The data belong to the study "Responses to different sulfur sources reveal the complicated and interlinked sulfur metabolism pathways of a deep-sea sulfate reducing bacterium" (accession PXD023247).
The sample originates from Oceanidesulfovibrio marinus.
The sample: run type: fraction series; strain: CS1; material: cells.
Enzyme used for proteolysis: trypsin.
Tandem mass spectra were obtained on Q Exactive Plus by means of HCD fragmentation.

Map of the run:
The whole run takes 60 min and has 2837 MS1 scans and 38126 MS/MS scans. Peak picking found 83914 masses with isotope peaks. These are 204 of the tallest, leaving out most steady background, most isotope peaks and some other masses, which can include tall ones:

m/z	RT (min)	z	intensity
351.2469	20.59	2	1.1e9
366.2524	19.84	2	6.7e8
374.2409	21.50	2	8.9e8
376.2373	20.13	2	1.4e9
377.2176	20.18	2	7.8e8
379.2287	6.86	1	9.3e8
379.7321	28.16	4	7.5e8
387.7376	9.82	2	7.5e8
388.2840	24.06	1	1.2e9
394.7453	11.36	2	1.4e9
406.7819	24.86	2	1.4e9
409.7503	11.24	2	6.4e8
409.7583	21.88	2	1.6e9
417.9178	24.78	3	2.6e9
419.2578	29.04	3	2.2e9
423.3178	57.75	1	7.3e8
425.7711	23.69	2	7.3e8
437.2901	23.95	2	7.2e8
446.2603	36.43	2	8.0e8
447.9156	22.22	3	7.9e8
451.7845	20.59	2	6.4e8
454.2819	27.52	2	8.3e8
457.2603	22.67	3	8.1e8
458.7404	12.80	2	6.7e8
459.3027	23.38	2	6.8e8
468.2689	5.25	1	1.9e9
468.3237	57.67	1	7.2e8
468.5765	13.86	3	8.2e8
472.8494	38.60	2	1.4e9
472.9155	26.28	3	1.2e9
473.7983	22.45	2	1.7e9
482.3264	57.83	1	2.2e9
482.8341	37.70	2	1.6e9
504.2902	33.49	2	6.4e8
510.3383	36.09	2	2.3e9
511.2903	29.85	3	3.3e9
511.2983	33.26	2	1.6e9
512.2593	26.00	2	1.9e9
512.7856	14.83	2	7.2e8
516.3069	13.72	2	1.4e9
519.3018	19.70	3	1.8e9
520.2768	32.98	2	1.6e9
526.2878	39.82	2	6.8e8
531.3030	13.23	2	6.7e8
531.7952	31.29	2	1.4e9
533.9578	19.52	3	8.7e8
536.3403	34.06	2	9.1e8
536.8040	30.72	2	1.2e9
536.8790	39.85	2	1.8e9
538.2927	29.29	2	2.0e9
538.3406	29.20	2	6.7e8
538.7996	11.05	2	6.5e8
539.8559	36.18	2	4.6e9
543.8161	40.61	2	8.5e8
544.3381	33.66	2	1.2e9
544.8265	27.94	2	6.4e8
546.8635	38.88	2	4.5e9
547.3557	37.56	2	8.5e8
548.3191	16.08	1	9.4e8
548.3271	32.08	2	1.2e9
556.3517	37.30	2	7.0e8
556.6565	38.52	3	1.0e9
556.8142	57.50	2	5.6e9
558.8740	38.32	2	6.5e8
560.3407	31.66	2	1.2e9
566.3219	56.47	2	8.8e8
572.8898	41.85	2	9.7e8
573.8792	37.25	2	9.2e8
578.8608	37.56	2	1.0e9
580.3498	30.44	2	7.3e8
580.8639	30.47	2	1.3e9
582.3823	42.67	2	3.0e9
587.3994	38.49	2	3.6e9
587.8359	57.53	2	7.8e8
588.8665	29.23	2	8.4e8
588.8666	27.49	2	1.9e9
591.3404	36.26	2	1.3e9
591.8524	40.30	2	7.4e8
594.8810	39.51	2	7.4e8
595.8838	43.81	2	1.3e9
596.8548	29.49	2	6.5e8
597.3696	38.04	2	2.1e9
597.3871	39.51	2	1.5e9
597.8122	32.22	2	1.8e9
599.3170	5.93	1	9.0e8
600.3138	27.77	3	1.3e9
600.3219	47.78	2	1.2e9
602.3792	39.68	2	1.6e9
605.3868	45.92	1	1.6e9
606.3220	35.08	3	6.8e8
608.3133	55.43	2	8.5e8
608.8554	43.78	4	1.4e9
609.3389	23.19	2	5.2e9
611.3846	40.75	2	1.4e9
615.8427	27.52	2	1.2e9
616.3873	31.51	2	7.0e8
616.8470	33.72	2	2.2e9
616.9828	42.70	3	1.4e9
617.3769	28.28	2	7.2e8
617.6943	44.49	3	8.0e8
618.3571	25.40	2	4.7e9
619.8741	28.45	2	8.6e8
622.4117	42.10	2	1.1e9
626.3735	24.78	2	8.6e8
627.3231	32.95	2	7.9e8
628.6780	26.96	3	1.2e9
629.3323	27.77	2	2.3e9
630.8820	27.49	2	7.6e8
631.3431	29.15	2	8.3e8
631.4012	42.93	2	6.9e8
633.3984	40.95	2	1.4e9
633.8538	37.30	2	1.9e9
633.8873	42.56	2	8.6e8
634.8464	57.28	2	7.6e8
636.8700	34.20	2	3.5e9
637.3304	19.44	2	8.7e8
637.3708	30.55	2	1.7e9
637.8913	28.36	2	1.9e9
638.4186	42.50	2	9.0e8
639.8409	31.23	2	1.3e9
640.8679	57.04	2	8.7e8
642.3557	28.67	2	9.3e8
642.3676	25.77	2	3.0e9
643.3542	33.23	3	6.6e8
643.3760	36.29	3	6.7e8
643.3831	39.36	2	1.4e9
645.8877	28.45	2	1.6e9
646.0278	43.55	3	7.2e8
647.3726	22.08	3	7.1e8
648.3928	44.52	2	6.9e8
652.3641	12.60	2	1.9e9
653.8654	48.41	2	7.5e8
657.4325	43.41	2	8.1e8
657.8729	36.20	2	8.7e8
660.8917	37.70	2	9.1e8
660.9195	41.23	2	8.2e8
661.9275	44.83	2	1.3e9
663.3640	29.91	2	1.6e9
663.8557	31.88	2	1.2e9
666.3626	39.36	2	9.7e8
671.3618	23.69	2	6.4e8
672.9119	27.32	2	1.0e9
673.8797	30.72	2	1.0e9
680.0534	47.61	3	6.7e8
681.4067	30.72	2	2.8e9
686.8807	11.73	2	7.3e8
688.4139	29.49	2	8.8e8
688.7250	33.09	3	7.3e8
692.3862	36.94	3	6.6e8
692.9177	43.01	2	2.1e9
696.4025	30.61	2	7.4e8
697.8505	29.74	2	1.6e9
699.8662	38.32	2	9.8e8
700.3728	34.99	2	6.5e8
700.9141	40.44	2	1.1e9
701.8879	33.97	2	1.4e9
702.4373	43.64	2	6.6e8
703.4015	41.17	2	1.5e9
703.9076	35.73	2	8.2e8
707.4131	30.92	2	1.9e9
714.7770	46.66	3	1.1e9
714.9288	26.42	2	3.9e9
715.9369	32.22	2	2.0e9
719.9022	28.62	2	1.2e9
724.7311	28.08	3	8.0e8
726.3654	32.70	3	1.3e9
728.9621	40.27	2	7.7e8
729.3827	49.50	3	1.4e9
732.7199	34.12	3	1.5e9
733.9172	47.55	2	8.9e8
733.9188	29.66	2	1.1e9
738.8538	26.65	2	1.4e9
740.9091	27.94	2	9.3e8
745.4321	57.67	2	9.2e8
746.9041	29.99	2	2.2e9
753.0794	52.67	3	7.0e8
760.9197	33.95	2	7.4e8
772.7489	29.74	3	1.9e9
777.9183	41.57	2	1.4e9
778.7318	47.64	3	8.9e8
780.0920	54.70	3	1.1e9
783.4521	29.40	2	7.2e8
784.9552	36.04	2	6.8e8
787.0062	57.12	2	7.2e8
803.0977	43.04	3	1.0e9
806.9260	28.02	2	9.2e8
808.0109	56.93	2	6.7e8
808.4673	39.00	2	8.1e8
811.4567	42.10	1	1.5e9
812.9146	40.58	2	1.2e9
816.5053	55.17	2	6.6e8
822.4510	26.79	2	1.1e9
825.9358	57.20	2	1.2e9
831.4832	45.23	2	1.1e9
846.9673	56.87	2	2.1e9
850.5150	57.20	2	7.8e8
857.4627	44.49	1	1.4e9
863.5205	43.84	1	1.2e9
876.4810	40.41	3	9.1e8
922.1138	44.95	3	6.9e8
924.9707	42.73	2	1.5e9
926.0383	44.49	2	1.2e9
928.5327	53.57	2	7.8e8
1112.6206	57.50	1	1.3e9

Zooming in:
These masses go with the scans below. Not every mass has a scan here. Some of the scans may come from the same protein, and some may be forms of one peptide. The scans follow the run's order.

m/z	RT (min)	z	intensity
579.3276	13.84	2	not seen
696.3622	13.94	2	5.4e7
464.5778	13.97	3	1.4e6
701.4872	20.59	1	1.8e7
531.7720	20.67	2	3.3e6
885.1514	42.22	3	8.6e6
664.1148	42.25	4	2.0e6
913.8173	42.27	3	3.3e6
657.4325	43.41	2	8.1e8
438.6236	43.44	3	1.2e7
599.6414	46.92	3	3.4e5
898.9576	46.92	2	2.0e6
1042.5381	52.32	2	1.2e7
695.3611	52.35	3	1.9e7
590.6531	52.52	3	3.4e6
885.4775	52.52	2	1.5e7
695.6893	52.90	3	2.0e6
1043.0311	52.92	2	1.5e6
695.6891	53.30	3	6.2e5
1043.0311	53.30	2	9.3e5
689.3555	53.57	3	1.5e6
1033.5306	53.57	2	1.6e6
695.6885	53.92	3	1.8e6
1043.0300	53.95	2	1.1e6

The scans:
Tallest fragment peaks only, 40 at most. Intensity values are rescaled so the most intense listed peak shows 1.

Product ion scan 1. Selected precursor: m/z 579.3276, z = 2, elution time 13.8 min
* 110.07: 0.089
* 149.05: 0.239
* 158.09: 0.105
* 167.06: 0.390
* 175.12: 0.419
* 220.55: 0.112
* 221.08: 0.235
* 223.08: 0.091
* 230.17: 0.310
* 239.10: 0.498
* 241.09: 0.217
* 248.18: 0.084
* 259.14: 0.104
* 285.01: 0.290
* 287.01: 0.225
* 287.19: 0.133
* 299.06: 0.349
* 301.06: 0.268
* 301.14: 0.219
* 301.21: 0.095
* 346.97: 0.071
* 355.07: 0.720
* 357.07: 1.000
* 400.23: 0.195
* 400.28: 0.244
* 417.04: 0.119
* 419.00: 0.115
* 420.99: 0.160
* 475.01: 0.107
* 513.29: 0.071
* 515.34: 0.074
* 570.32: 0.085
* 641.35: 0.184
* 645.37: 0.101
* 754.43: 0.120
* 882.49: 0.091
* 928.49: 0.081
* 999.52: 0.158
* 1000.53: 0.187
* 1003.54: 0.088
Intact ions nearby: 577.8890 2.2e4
Peak annotations:
y1: 175.12
y6: 645.37
b1: 287.19
b3: 513.29
b5: 641.35
b6: 754.43
b7: 882.49
y1-NH3: 158.09
y2-NH3: 259.14
precursor-H2O(2+): 570.32
intact tag: 230.17
Suggested sequence: (tmt)-GPEGAIQTR
ID confidence: 0.99
Other possibilities: none
Source protein: VCBS repeat-containing protein (E8L03_15220, A0ABX6NKH0)

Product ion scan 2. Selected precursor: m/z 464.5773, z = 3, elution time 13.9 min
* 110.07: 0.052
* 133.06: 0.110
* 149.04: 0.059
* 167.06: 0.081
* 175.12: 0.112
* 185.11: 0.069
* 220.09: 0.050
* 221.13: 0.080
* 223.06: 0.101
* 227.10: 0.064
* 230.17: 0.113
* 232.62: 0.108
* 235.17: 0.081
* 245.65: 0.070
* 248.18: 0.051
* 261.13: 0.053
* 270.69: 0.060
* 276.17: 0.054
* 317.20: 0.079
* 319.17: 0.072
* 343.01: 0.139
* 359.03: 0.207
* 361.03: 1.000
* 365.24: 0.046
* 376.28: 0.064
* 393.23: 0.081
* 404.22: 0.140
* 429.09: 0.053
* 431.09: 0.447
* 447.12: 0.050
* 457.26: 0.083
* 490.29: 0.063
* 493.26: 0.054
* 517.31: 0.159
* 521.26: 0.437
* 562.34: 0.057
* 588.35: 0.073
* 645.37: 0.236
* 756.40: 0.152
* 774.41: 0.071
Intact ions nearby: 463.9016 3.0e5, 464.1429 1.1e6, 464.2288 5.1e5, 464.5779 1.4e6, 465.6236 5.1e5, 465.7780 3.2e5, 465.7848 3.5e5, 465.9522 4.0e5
Relative to scan 1, this peptide measures about 234.07 Da heavier. Recurring here: scan 1's y1 and y6. Shifted by that mass: that scan's b1 to 521.26 (b3 here).
Peak annotations:
y1: 175.12
y2: 276.17
y3: 404.22
y4: 517.31
y5: 588.35
y6: 645.37
y7: 774.41
b1: 317.20
b3: 521.26
y7-H2O: 756.40
b3-CH4SO: 457.26
a3: 493.26
intact tag: 230.17
Suggested sequence: (tmt)-SM(ox)GPEGAIQTR
ID confidence: 0.99
Other possibilities: none
Source protein: VCBS repeat-containing protein (E8L03_15220, A0ABX6NKH0)

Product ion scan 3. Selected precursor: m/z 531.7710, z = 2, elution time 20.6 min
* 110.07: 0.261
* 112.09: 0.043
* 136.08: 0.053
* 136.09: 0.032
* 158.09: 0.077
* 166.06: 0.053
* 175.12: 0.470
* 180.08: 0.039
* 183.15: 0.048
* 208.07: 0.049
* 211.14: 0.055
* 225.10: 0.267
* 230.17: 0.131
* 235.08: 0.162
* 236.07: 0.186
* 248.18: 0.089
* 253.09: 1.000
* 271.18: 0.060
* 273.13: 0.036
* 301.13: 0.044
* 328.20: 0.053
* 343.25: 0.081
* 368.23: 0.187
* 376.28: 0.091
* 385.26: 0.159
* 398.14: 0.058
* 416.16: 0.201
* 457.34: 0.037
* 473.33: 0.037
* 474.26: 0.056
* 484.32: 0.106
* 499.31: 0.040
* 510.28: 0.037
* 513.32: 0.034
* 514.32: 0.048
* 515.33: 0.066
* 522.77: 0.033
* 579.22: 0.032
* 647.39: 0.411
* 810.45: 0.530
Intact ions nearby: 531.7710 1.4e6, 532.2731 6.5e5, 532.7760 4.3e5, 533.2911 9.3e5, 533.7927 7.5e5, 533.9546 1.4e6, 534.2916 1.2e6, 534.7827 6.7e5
Peak annotations:
y1: 175.12
y3: 385.26
y4: 484.32
y5: 647.39
y6: 810.45
y7(2+): 474.26
b2: 253.09
b3: 416.16
b4: 579.22
y1-NH3: 158.09
y2-NH3: 271.18
y3-NH3: 368.23
b2-H2O: 235.08
b3-H2O: 398.14
a2: 225.10
precursor-H2O(2+): 522.77
internal PL-CO: 183.15
internal PL: 211.14
internal HY-CO: 273.13
internal HY: 301.13
imm. H: 110.07
imm. R-NH3: 112.09
imm. Y: 136.08
Suggested sequence: DHYYVPLR
ID confidence: 0.99
Other possibilities: none
Source protein: VCBS repeat-containing protein (E8L03_15220, A0ABX6NKH0)

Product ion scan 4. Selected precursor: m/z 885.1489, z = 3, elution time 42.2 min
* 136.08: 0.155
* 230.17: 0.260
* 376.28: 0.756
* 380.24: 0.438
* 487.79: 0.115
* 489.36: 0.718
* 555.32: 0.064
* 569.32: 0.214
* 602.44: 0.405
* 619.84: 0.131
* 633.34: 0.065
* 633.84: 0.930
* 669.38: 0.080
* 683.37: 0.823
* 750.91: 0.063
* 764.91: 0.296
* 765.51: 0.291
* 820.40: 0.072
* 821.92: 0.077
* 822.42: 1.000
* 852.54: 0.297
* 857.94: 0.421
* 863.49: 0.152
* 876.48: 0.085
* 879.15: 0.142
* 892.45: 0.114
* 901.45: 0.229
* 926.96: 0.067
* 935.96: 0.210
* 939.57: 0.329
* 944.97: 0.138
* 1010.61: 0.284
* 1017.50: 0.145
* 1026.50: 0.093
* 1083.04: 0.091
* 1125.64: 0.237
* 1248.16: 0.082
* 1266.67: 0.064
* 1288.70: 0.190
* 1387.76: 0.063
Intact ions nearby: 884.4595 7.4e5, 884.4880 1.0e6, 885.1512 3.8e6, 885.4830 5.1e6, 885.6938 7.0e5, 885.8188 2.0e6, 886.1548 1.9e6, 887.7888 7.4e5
Peak annotations:
y1: 376.28
y2: 489.36
y3: 602.44
y4: 765.51
y5: 852.54
y6: 939.57
y7: 1010.61
y8: 1125.64
y9: 1288.70
y10: 1387.76
b3(2+): 380.24
b5(2+): 487.79
b6(2+): 569.32
b7: 1266.67
b7(2+): 633.84
b8(2+): 683.37
b9(2+): 764.91
b10(2+): 822.42
b11(2+): 857.94
b12(2+): 901.45
b13(2+): 944.97
b14(2+): 1026.50
b15(2+): 1083.04
b12-H2O(2+): 892.45
b13-H2O(2+): 935.96
b14-H2O(2+): 1017.50
precursor-H2O(3+): 879.15
imm. Y: 136.08
intact tag: 230.17
Suggested sequence: (tmt)-GK(tmt)DNTYEVYDASSYILK(tmt)
ID confidence: 0.99
Other possibilities: none
Source protein: VCBS repeat-containing protein (E8L03_15220, A0ABX6NKH0)

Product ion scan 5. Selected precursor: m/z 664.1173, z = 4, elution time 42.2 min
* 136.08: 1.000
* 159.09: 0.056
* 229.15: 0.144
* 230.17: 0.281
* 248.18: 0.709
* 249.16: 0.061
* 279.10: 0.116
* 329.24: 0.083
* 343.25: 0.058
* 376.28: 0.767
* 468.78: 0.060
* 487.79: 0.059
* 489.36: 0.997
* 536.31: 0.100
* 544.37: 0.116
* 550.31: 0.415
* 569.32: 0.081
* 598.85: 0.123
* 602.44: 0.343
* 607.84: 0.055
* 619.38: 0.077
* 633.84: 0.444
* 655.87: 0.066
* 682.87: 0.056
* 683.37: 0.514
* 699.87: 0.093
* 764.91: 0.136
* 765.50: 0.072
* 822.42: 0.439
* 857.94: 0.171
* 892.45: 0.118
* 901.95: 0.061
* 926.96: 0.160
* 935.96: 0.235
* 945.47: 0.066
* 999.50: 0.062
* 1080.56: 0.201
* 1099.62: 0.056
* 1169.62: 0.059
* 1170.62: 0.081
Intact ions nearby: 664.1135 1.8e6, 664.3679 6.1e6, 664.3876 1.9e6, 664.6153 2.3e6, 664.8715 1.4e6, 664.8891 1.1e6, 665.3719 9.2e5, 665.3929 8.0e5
The same neutral mass as scan 4, in a different charge state and at about the same time. The peaks in common include scan 4's b8(2+), b9(2+), b10(2+), b11(2+), y1, y2, y3 and y4.
Peak annotations:
y1: 376.28
y2: 489.36
y3: 602.44
y4: 765.50
b5(2+): 487.79
b6(2+): 569.32
b7(2+): 633.84
b8(2+): 683.37
b9(2+): 764.91
b10(2+): 822.42
b11(2+): 857.94
b12-H2O(2+): 892.45
b13-H2O(2+): 935.96
internal YD: 279.10
imm. Y: 136.08
intact tag: 230.17
Suggested sequence: (tmt)-GK(tmt)DNTYEVYDASSYILK(tmt)
ID confidence: 0.99
Other possibilities: none
Source protein: VCBS repeat-containing protein (E8L03_15220, A0ABX6NKH0)

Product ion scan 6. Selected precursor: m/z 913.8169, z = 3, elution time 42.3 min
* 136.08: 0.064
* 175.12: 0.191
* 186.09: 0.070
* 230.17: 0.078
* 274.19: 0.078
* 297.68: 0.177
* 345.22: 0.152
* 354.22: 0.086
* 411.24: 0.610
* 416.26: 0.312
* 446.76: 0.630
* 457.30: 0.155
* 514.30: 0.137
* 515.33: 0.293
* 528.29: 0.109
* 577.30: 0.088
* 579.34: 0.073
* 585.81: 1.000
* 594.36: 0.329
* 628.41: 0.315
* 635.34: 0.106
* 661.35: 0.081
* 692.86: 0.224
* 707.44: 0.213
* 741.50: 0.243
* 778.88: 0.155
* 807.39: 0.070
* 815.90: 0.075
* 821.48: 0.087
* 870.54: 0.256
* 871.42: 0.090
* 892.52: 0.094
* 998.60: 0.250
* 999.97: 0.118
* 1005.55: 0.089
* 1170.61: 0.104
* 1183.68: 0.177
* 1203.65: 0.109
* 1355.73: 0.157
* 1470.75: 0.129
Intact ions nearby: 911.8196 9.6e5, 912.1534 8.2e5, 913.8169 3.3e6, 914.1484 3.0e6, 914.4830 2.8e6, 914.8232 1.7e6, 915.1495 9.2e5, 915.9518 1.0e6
Peak annotations:
y1: 175.12
y2: 274.19
y3: 345.22
y4: 416.26
y5: 515.33
y6: 628.41
y7: 741.50
y8: 870.54
y9: 998.60
y11: 1183.68
y13: 1355.73
y14: 1470.75
b2: 457.30
b3: 594.36
b3(2+): 297.68
b4: 707.44
b4(2+): 354.22
b5: 821.48
b5(2+): 411.24
b6: 892.52
b6(2+): 446.76
b7(2+): 528.29
b8: 1170.61
b8(2+): 585.81
b9(2+): 635.34
b10(2+): 692.86
b12(2+): 778.88
b13(2+): 807.39
b14(2+): 871.42
b16(2+): 999.97
b8-NH3(2+): 577.30
internal NA: 186.09
imm. Y: 136.08
intact tag: 230.17
Suggested sequence: (tmt)-NIHINAYDVDGDGQQEIIVAAVR
ID confidence: 0.99
Other possibilities: none
Source protein: VCBS repeat-containing protein (E8L03_15220, A0ABX6NKH0)

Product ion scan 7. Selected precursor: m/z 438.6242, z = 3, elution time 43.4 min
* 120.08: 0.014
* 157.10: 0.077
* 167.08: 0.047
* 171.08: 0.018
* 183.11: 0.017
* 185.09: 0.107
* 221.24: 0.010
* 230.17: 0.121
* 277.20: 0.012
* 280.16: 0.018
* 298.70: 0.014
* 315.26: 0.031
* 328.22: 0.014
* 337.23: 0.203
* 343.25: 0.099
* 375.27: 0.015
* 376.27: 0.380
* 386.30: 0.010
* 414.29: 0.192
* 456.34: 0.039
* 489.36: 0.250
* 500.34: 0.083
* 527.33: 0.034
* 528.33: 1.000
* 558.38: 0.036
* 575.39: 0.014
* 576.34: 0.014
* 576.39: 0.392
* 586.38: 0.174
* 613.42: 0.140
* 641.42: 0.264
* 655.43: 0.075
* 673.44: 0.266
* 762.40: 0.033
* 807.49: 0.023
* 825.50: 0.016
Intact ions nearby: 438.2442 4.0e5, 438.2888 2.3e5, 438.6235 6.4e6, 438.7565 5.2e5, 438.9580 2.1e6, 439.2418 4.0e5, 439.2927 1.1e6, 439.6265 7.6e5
Peak annotations:
y1: 376.27
y2: 489.36
y3: 576.39
y4: 673.44
y4(2+): 337.23
b1: 343.25
b2: 414.29
b3: 528.33
b4: 641.42
b6: 825.50
y3-H2O: 558.38
y4-H2O: 655.43
y4-H2O(2+): 328.22
b6-H2O: 807.49
a1: 315.26
a2: 386.30
a3: 500.34
a4: 613.42
internal PS-CO: 157.10
internal PS-H2O: 167.08
internal PS: 185.09
intact tag: 230.17
Suggested sequence: (tmt)-LANLPSLK(tmt)
ID confidence: 0.99
Other possibilities: none
Source protein: VCBS repeat-containing protein (E8L03_15220, A0ABX6NKH0)

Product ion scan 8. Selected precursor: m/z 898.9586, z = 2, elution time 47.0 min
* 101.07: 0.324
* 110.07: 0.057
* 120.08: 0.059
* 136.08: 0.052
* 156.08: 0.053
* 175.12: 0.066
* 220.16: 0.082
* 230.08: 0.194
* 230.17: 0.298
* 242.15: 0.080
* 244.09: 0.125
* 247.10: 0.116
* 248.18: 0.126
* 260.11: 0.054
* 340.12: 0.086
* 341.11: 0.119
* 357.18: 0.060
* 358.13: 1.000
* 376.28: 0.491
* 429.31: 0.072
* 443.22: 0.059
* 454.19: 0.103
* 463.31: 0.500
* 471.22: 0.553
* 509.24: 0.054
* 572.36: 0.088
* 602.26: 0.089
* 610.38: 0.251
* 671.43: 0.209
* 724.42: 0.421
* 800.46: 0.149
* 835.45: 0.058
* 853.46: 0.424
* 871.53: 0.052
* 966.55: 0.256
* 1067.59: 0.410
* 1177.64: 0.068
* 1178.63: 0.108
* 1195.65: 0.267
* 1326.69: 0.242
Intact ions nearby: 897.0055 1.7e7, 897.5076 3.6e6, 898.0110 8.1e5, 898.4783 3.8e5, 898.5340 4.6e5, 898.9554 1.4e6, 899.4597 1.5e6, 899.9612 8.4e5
Peak annotations:
y1: 376.28
y2: 463.31
y3: 610.38
y4: 724.42
y5: 853.46
y6: 966.55
y7: 1067.59
y8: 1195.65
y9: 1326.69
b2: 230.08
b3: 358.13
b4: 471.22
b5: 602.26
y5-H2O: 835.45
y8-H2O: 1177.64
y8-NH3: 1178.63
b3-H2O: 340.12
b3-NH3: 341.11
b4-NH3: 454.19
a4: 443.22
internal QL: 242.15
internal DQ: 244.09
internal MQ: 260.11
internal DQL: 357.18
imm. Q: 101.07
imm. F: 120.08
intact tag: 230.17
Suggested sequence: NDQLMQTLENFSK(tmt)
ID confidence: 0.99
Other possibilities: none
Source protein: VCBS repeat-containing protein (E8L03_15220, A0ABX6NKH0)

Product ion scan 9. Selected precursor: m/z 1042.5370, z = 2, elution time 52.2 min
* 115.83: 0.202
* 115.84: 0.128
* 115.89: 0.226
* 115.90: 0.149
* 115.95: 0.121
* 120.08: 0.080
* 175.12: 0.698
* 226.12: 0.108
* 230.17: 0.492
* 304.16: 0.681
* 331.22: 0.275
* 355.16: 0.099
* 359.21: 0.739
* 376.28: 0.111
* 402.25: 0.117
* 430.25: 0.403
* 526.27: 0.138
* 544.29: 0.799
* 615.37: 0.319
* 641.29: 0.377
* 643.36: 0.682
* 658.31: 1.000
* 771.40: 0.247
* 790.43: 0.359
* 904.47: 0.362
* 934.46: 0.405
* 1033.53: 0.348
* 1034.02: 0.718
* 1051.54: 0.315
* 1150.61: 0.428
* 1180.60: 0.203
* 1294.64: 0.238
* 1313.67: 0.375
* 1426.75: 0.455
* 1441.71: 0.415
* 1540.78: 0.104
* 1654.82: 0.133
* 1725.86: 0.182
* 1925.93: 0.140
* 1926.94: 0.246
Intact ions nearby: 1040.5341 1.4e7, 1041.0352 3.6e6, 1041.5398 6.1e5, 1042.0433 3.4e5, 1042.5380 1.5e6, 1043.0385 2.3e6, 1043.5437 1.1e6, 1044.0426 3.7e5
Peak annotations:
y1: 175.12
y2: 304.16
y5: 658.31
y6: 771.40
y7: 934.46
y8: 1033.53
y9: 1180.60
y10: 1294.64
y11: 1441.71
y12: 1540.78
y13: 1654.82
y14: 1725.86
b1: 359.21
b2: 430.25
b3: 544.29
b4: 643.36
b5: 790.43
b6: 904.47
b7: 1051.54
b8: 1150.61
b9: 1313.67
b10: 1426.75
y5-NH3: 641.29
a1: 331.22
a2: 402.25
a4: 615.37
precursor-NH3(2+): 1034.02
internal PQ: 226.12
internal PQE: 355.16
imm. F: 120.08
intact tag: 230.17
Suggested sequence: (tmt)-EANVFNFVYLPQEER
ID confidence: 0.99
Other possibilities: none
Source protein: VCBS repeat-containing protein (E8L03_15220, A0ABX6NKH0)

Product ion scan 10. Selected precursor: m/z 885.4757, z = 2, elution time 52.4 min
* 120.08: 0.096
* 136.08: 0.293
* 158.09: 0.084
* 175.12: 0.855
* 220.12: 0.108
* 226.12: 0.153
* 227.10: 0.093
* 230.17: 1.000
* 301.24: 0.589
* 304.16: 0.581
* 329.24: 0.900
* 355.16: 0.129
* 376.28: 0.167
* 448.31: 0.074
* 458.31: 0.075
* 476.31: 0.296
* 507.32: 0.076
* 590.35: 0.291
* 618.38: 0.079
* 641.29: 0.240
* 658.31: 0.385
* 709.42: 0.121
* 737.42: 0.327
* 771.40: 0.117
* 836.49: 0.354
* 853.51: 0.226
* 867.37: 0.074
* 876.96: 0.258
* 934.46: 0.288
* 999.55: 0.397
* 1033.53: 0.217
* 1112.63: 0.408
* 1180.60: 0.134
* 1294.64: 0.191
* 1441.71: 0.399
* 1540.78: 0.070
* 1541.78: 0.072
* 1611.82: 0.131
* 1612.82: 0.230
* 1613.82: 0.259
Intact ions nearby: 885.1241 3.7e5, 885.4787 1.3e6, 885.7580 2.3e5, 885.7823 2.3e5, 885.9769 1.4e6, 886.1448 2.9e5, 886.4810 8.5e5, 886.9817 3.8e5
Against scan 9, this peptide measures about 314.12 Da lighter. The peaks in common include that scan's y2, y5, y6, y7, y8, y9, y10 and y11. Shifted by that mass: that scan's b4 to 329.24 (b1 here), b5 to 476.31 (b2 here), b6 to 590.35 (b3 here), b7 to 737.42 (b4 here), b8 to 836.49 (b5 here).
Peak annotations:
y1: 175.12
y2: 304.16
y5: 658.31
y6: 771.40
y7: 934.46
y8: 1033.53
y9: 1180.60
y10: 1294.64
y11: 1441.71
b1: 329.24
b2: 476.31
b3: 590.35
b4: 737.42
b5: 836.49
b6: 999.55
b7: 1112.63
y1-NH3: 158.09
y5-NH3: 641.29
a1: 301.24
a2: 448.31
a4: 709.42
precursor-NH3(2+): 876.96
internal PQ: 226.12
internal PQE: 355.16
imm. F: 120.08
imm. Y: 136.08
intact tag: 230.17
Suggested sequence: (tmt)-VFNFVYLPQEER
ID confidence: 0.99
Other possibilities: none
Source protein: VCBS repeat-containing protein (E8L03_15220, A0ABX6NKH0)

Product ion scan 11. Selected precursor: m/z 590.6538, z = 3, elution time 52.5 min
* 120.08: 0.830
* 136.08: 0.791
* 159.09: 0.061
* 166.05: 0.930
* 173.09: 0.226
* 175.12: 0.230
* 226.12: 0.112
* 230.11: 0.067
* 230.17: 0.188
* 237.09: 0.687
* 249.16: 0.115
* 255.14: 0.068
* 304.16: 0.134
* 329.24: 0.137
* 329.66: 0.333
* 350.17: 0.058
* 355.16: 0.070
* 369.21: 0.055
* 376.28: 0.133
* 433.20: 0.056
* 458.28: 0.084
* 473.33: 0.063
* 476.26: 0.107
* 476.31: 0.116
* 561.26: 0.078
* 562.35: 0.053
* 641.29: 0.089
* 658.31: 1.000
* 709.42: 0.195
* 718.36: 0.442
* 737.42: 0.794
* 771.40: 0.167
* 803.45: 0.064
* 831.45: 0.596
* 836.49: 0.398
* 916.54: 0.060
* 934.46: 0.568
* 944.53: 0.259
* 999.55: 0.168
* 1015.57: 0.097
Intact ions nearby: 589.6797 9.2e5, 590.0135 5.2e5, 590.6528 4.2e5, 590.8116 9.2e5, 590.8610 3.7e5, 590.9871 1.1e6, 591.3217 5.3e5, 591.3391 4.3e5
The same neutral mass as scan 10, at another charge and at about the same time. Shared peaks include scan 10's b4, b5, b6, y1, y2, y5, y6 and y7.
Peak annotations:
y1: 175.12
y2: 304.16
y3: 433.20
y4: 561.26
y5: 658.31
y5(2+): 329.66
y6: 771.40
y7: 934.46
b1: 329.24
b2: 476.31
b4: 737.42
b5: 836.49
b6: 999.55
y5-NH3: 641.29
a3: 562.35
a4: 709.42
internal PQ: 226.12
internal PQE: 355.16
imm. F: 120.08
imm. Y: 136.08
intact tag: 230.17
Suggested sequence: (tmt)-VFNFVYLPQEER
ID confidence: 0.99
Other possibilities: none
Source protein: VCBS repeat-containing protein (E8L03_15220, A0ABX6NKH0)

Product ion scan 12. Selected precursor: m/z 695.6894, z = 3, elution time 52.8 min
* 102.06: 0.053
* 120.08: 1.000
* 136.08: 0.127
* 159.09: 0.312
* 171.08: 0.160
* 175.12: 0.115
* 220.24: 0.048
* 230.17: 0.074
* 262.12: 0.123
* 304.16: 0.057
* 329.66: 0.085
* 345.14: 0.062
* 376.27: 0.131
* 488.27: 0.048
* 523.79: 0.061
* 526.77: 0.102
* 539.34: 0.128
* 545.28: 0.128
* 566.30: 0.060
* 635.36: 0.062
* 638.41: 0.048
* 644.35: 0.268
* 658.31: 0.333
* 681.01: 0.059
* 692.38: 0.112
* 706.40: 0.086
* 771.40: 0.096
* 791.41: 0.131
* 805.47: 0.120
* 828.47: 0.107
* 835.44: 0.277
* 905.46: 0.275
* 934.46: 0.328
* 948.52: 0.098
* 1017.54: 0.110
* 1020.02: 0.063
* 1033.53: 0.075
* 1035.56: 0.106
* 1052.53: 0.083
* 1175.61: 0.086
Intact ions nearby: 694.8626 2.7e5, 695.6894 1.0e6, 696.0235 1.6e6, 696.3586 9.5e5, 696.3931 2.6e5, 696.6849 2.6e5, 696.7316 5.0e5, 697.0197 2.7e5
Against scan 9, the neutral mass is about 0.99 Da heavier. The peaks in common include scan 9's y1, y2, y5, y6, y7 and y8. Shifted by that mass: that scan's b3 to 545.28, b4 to 644.35, b5 to 791.41, b6 to 905.46, b7 to 1052.53.
Peak annotations:
y1: 175.12
y2: 304.16
y5: 658.31
y5(2+): 329.66
y6: 771.40
y7: 934.46
y8: 1033.53
b3: 545.28
b4: 644.35
b5: 791.41
b6: 905.46
b7: 1052.53
internal FN: 262.12
imm. E: 102.06
imm. F: 120.08
imm. Y: 136.08
intact tag: 230.17
Suggested sequence: (tmt)-EAN(deam)VFNFVYLPQEER
ID confidence: 0.95
Other possibilities: none
Source protein: VCBS repeat-containing protein (E8L03_15220, A0ABX6NKH0)

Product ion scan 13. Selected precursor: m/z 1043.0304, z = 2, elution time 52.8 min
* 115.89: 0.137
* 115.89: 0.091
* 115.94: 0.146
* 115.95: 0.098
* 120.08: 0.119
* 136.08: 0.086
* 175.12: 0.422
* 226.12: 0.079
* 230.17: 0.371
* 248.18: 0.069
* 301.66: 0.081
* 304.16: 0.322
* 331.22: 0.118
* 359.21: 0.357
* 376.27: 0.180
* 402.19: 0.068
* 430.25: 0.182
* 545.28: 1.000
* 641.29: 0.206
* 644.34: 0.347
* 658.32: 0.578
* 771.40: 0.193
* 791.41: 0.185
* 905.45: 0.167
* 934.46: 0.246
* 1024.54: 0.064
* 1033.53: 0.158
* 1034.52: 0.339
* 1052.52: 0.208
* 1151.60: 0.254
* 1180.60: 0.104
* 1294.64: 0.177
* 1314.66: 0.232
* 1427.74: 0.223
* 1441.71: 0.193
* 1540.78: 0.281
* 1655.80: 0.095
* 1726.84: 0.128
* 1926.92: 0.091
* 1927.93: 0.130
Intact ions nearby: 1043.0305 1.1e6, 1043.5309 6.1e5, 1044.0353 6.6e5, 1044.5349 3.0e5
Same neutral mass as scan 12, at another charge and at about the same time. Recurring here: that scan's b6, b7, y1, y2, y5, y6, y7 and y8.
Peak annotations:
y1: 175.12
y2: 304.16
y5: 658.32
y6: 771.40
y7: 934.46
y8: 1033.53
y9: 1180.60
y10: 1294.64
y11: 1441.71
y12: 1540.78
y13: 1655.80
y14: 1726.84
b1: 359.21
b2: 430.25
b3: 545.28
b4: 644.34
b5: 791.41
b6: 905.45
b7: 1052.52
b8: 1151.60
b9: 1314.66
b10: 1427.74
y5-NH3: 641.29
a1: 331.22
a7: 1024.54
precursor-NH3(2+): 1034.52
internal PQ: 226.12
imm. F: 120.08
imm. Y: 136.08
intact tag: 230.17
Suggested sequence: (tmt)-EAN(deam)VFNFVYLPQEER
ID confidence: 0.99
Other possibilities: none
Source protein: VCBS repeat-containing protein (E8L03_15220, A0ABX6NKH0)

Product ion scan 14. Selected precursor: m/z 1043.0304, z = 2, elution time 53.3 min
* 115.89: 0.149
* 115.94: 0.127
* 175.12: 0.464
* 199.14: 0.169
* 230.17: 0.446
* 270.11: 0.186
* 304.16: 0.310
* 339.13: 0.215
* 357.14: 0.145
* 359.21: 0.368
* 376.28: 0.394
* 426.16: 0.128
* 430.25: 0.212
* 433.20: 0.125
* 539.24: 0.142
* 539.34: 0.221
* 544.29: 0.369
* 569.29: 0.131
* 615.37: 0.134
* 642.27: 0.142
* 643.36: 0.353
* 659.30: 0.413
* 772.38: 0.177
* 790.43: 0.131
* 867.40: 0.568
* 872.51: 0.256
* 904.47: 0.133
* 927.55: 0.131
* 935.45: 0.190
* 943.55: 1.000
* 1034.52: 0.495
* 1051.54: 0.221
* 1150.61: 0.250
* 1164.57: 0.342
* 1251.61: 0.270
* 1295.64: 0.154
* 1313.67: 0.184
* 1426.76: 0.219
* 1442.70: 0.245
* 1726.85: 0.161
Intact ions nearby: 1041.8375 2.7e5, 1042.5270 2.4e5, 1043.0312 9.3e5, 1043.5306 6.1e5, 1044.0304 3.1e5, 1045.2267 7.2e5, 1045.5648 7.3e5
Same precursor as scan 13. A modification may sit on another residue here, which would move the fragments between the two sites. The peaks in common include that scan's b1, b2, y1, y2 and y14.
Peak annotations:
y1: 175.12
y2: 304.16
y3: 433.20
y5: 659.30
y6: 772.38
y7: 935.45
y8: 1034.52
y10: 1295.64
y11: 1442.70
y14: 1726.85
b1: 359.21
b2: 430.25
b3: 544.29
b4: 643.36
b5: 790.43
b6: 904.47
b7: 1051.54
b8: 1150.61
b9: 1313.67
b10: 1426.76
y5-NH3: 642.27
a4: 615.37
intact tag: 230.17
Suggested sequence: (tmt)-EANVFNFVYLPQ(deam)EER
ID confidence: 0.95
Other possibilities: none
Source protein: VCBS repeat-containing protein (E8L03_15220, A0ABX6NKH0)

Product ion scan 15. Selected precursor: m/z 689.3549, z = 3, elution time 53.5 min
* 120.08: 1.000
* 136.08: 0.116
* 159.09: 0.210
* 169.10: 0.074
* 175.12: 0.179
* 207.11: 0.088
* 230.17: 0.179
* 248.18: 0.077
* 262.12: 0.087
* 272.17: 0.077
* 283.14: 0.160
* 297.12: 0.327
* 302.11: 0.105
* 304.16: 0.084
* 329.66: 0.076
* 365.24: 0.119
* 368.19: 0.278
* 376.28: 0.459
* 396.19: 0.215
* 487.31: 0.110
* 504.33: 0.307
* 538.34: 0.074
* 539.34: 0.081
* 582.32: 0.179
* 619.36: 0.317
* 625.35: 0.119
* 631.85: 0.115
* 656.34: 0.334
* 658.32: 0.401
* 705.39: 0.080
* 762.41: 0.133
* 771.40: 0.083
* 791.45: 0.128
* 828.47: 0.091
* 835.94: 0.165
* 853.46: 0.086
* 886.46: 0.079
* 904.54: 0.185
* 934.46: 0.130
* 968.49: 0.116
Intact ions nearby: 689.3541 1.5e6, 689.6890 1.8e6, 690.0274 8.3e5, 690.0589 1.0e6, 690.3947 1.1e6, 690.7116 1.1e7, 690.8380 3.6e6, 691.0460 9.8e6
Against scan 9, this peptide measures about 18.02 Da lighter. The peaks in common include scan 9's y1, y2, y5, y6 and y7. Shifted by that mass: scan 9's b4 to 625.35, b6 to 886.46.
Peak annotations:
y1: 175.12
y2: 304.16
y5: 658.32
y5(2+): 329.66
y6: 771.40
y7: 934.46
b4: 625.35
b6: 886.46
imm. F: 120.08
imm. Y: 136.08
intact tag: 230.17
Suggested sequence: (tmt)-E(-h2o)ANVFNFVYLPQEER
ID confidence: 0.85
Other possibilities: none of these [0.15]
Source protein: VCBS repeat-containing protein (E8L03_15220, A0ABX6NKH0)

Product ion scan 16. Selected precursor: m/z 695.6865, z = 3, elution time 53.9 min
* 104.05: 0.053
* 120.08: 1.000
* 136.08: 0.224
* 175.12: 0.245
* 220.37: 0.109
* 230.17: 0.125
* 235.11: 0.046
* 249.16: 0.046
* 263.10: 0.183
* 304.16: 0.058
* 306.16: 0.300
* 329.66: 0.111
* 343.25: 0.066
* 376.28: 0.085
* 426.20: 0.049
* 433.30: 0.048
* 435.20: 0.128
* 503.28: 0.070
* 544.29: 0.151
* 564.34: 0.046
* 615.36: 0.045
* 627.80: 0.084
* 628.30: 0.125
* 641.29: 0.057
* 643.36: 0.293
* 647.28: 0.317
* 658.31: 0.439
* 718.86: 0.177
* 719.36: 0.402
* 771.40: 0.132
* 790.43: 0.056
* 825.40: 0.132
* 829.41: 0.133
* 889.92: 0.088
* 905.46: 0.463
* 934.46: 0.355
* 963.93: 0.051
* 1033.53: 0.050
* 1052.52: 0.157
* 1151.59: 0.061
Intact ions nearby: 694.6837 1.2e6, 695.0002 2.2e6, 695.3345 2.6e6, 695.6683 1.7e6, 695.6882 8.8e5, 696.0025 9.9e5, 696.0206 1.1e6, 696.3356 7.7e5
Same neutral mass as scan 13, in a different charge state. A modification may sit on another residue here, which would move the fragments between the two sites. The peaks in common include that scan's b7, b8, y1, y2, y5, y6, y7 and y8.
Peak annotations:
y1: 175.12
y2: 304.16
y5: 658.31
y5(2+): 329.66
y6: 771.40
y7: 934.46
y8: 1033.53
b3: 544.29
b4: 643.36
b5: 790.43
b6: 905.46
b7: 1052.52
b8: 1151.59
y5-NH3: 641.29
a4: 615.36
internal FN(deam)-CO: 235.11
internal FN(deam): 263.10
imm. F: 120.08
imm. Y: 136.08
intact tag: 230.17
Suggested sequence: (tmt)-EANVFN(deam)FVYLPQEER
ID confidence: 0.99
Other possibilities: none
Source protein: VCBS repeat-containing protein (E8L03_15220, A0ABX6NKH0)

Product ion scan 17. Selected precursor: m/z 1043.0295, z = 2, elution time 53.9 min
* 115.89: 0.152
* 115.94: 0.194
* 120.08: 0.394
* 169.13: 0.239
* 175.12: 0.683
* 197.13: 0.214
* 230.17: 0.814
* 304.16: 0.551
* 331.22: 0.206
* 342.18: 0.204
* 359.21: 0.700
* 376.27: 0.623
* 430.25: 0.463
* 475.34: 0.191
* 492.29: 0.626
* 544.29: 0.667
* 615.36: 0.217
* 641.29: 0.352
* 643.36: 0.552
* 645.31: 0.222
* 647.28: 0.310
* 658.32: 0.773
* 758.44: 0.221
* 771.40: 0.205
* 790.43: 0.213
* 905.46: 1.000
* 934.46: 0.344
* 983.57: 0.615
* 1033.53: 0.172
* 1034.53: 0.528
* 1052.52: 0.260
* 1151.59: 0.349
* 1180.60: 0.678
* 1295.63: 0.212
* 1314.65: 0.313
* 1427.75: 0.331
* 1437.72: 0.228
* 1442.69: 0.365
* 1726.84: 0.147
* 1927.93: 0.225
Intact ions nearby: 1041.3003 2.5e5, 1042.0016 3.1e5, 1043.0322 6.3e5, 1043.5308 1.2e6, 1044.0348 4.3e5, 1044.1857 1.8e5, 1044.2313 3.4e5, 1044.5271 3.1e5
The same precursor as scan 13. A modification may sit on another residue here, which would move the fragments between the two sites. The peaks in common include that scan's y1, y2, y5, y6, y7, y8, y9 and y14.
Peak annotations:
y1: 175.12
y2: 304.16
y5: 658.32
y6: 771.40
y7: 934.46
y8: 1033.53
y9: 1180.60
y10: 1295.63
y11: 1442.69
y14: 1726.84
b1: 359.21
b2: 430.25
b3: 544.29
b4: 643.36
b5: 790.43
b6: 905.46
b7: 1052.52
b8: 1151.59
b9: 1314.65
b10: 1427.75
y5-NH3: 641.29
a1: 331.22
a4: 615.36
imm. F: 120.08
intact tag: 230.17
Suggested sequence: (tmt)-EANVFN(deam)FVYLPQEER
ID confidence: 0.99
Other possibilities: none
Source protein: VCBS repeat-containing protein (E8L03_15220, A0ABX6NKH0)

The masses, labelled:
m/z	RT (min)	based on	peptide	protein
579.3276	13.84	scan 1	(tmt)-GPEGAIQTR	VCBS repeat-containing protein (A0ABX6NKH0)
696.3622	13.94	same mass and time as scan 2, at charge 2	(tmt)-SM(ox)GPEGAIQTR	VCBS repeat-containing protein (A0ABX6NKH0)
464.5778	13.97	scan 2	(tmt)-SM(ox)GPEGAIQTR	VCBS repeat-containing protein (A0ABX6NKH0)
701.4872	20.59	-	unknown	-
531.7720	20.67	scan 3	DHYYVPLR	VCBS repeat-containing protein (A0ABX6NKH0)
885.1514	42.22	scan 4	(tmt)-GK(tmt)DNTYEVYDASSYILK(tmt)	VCBS repeat-containing protein (A0ABX6NKH0)
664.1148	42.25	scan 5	(tmt)-GK(tmt)DNTYEVYDASSYILK(tmt)	VCBS repeat-containing protein (A0ABX6NKH0)
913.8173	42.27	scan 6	(tmt)-NIHINAYDVDGDGQQEIIVAAVR	VCBS repeat-containing protein (A0ABX6NKH0)
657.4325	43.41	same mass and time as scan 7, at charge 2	(tmt)-LANLPSLK(tmt)	VCBS repeat-containing protein (A0ABX6NKH0)
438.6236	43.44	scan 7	(tmt)-LANLPSLK(tmt)	VCBS repeat-containing protein (A0ABX6NKH0)
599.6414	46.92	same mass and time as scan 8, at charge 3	NDQLMQTLENFSK(tmt)	VCBS repeat-containing protein (A0ABX6NKH0)
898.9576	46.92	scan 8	NDQLMQTLENFSK(tmt)	VCBS repeat-containing protein (A0ABX6NKH0)
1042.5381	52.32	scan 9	(tmt)-EANVFNFVYLPQEER	VCBS repeat-containing protein (A0ABX6NKH0)
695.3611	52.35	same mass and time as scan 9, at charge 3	(tmt)-EANVFNFVYLPQEER	VCBS repeat-containing protein (A0ABX6NKH0)
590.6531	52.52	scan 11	(tmt)-VFNFVYLPQEER	VCBS repeat-containing protein (A0ABX6NKH0)
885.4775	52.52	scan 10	(tmt)-VFNFVYLPQEER	VCBS repeat-containing protein (A0ABX6NKH0)
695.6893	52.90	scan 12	(tmt)-EAN(deam)VFNFVYLPQEER	VCBS repeat-containing protein (A0ABX6NKH0)
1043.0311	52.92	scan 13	(tmt)-EAN(deam)VFNFVYLPQEER	VCBS repeat-containing protein (A0ABX6NKH0)
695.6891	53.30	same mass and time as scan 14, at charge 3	(tmt)-EANVFNFVYLPQ(deam)EER	VCBS repeat-containing protein (A0ABX6NKH0)
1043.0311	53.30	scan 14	(tmt)-EANVFNFVYLPQ(deam)EER	VCBS repeat-containing protein (A0ABX6NKH0)
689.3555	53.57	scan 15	(tmt)-E(-h2o)ANVFNFVYLPQEER	VCBS repeat-containing protein (A0ABX6NKH0)
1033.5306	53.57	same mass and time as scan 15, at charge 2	(tmt)-E(-h2o)ANVFNFVYLPQEER	VCBS repeat-containing protein (A0ABX6NKH0)
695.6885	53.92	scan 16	(tmt)-EANVFN(deam)FVYLPQEER	VCBS repeat-containing protein (A0ABX6NKH0)
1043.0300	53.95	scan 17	(tmt)-EANVFN(deam)FVYLPQEER	VCBS repeat-containing protein (A0ABX6NKH0)

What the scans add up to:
- Scans 1, 2, 3, 4, 5, 6, 7, 8, 9, 10, 11, 12, 13, 14, 15, 16 and 17: 9 peptides of VCBS repeat-containing protein (E8L03_15220, A0ABX6NKH0). These scans cover residues 73-80, 117-127, 133-145, 267-289, 294-310, 376-390 and 443-450 of its 570 residues.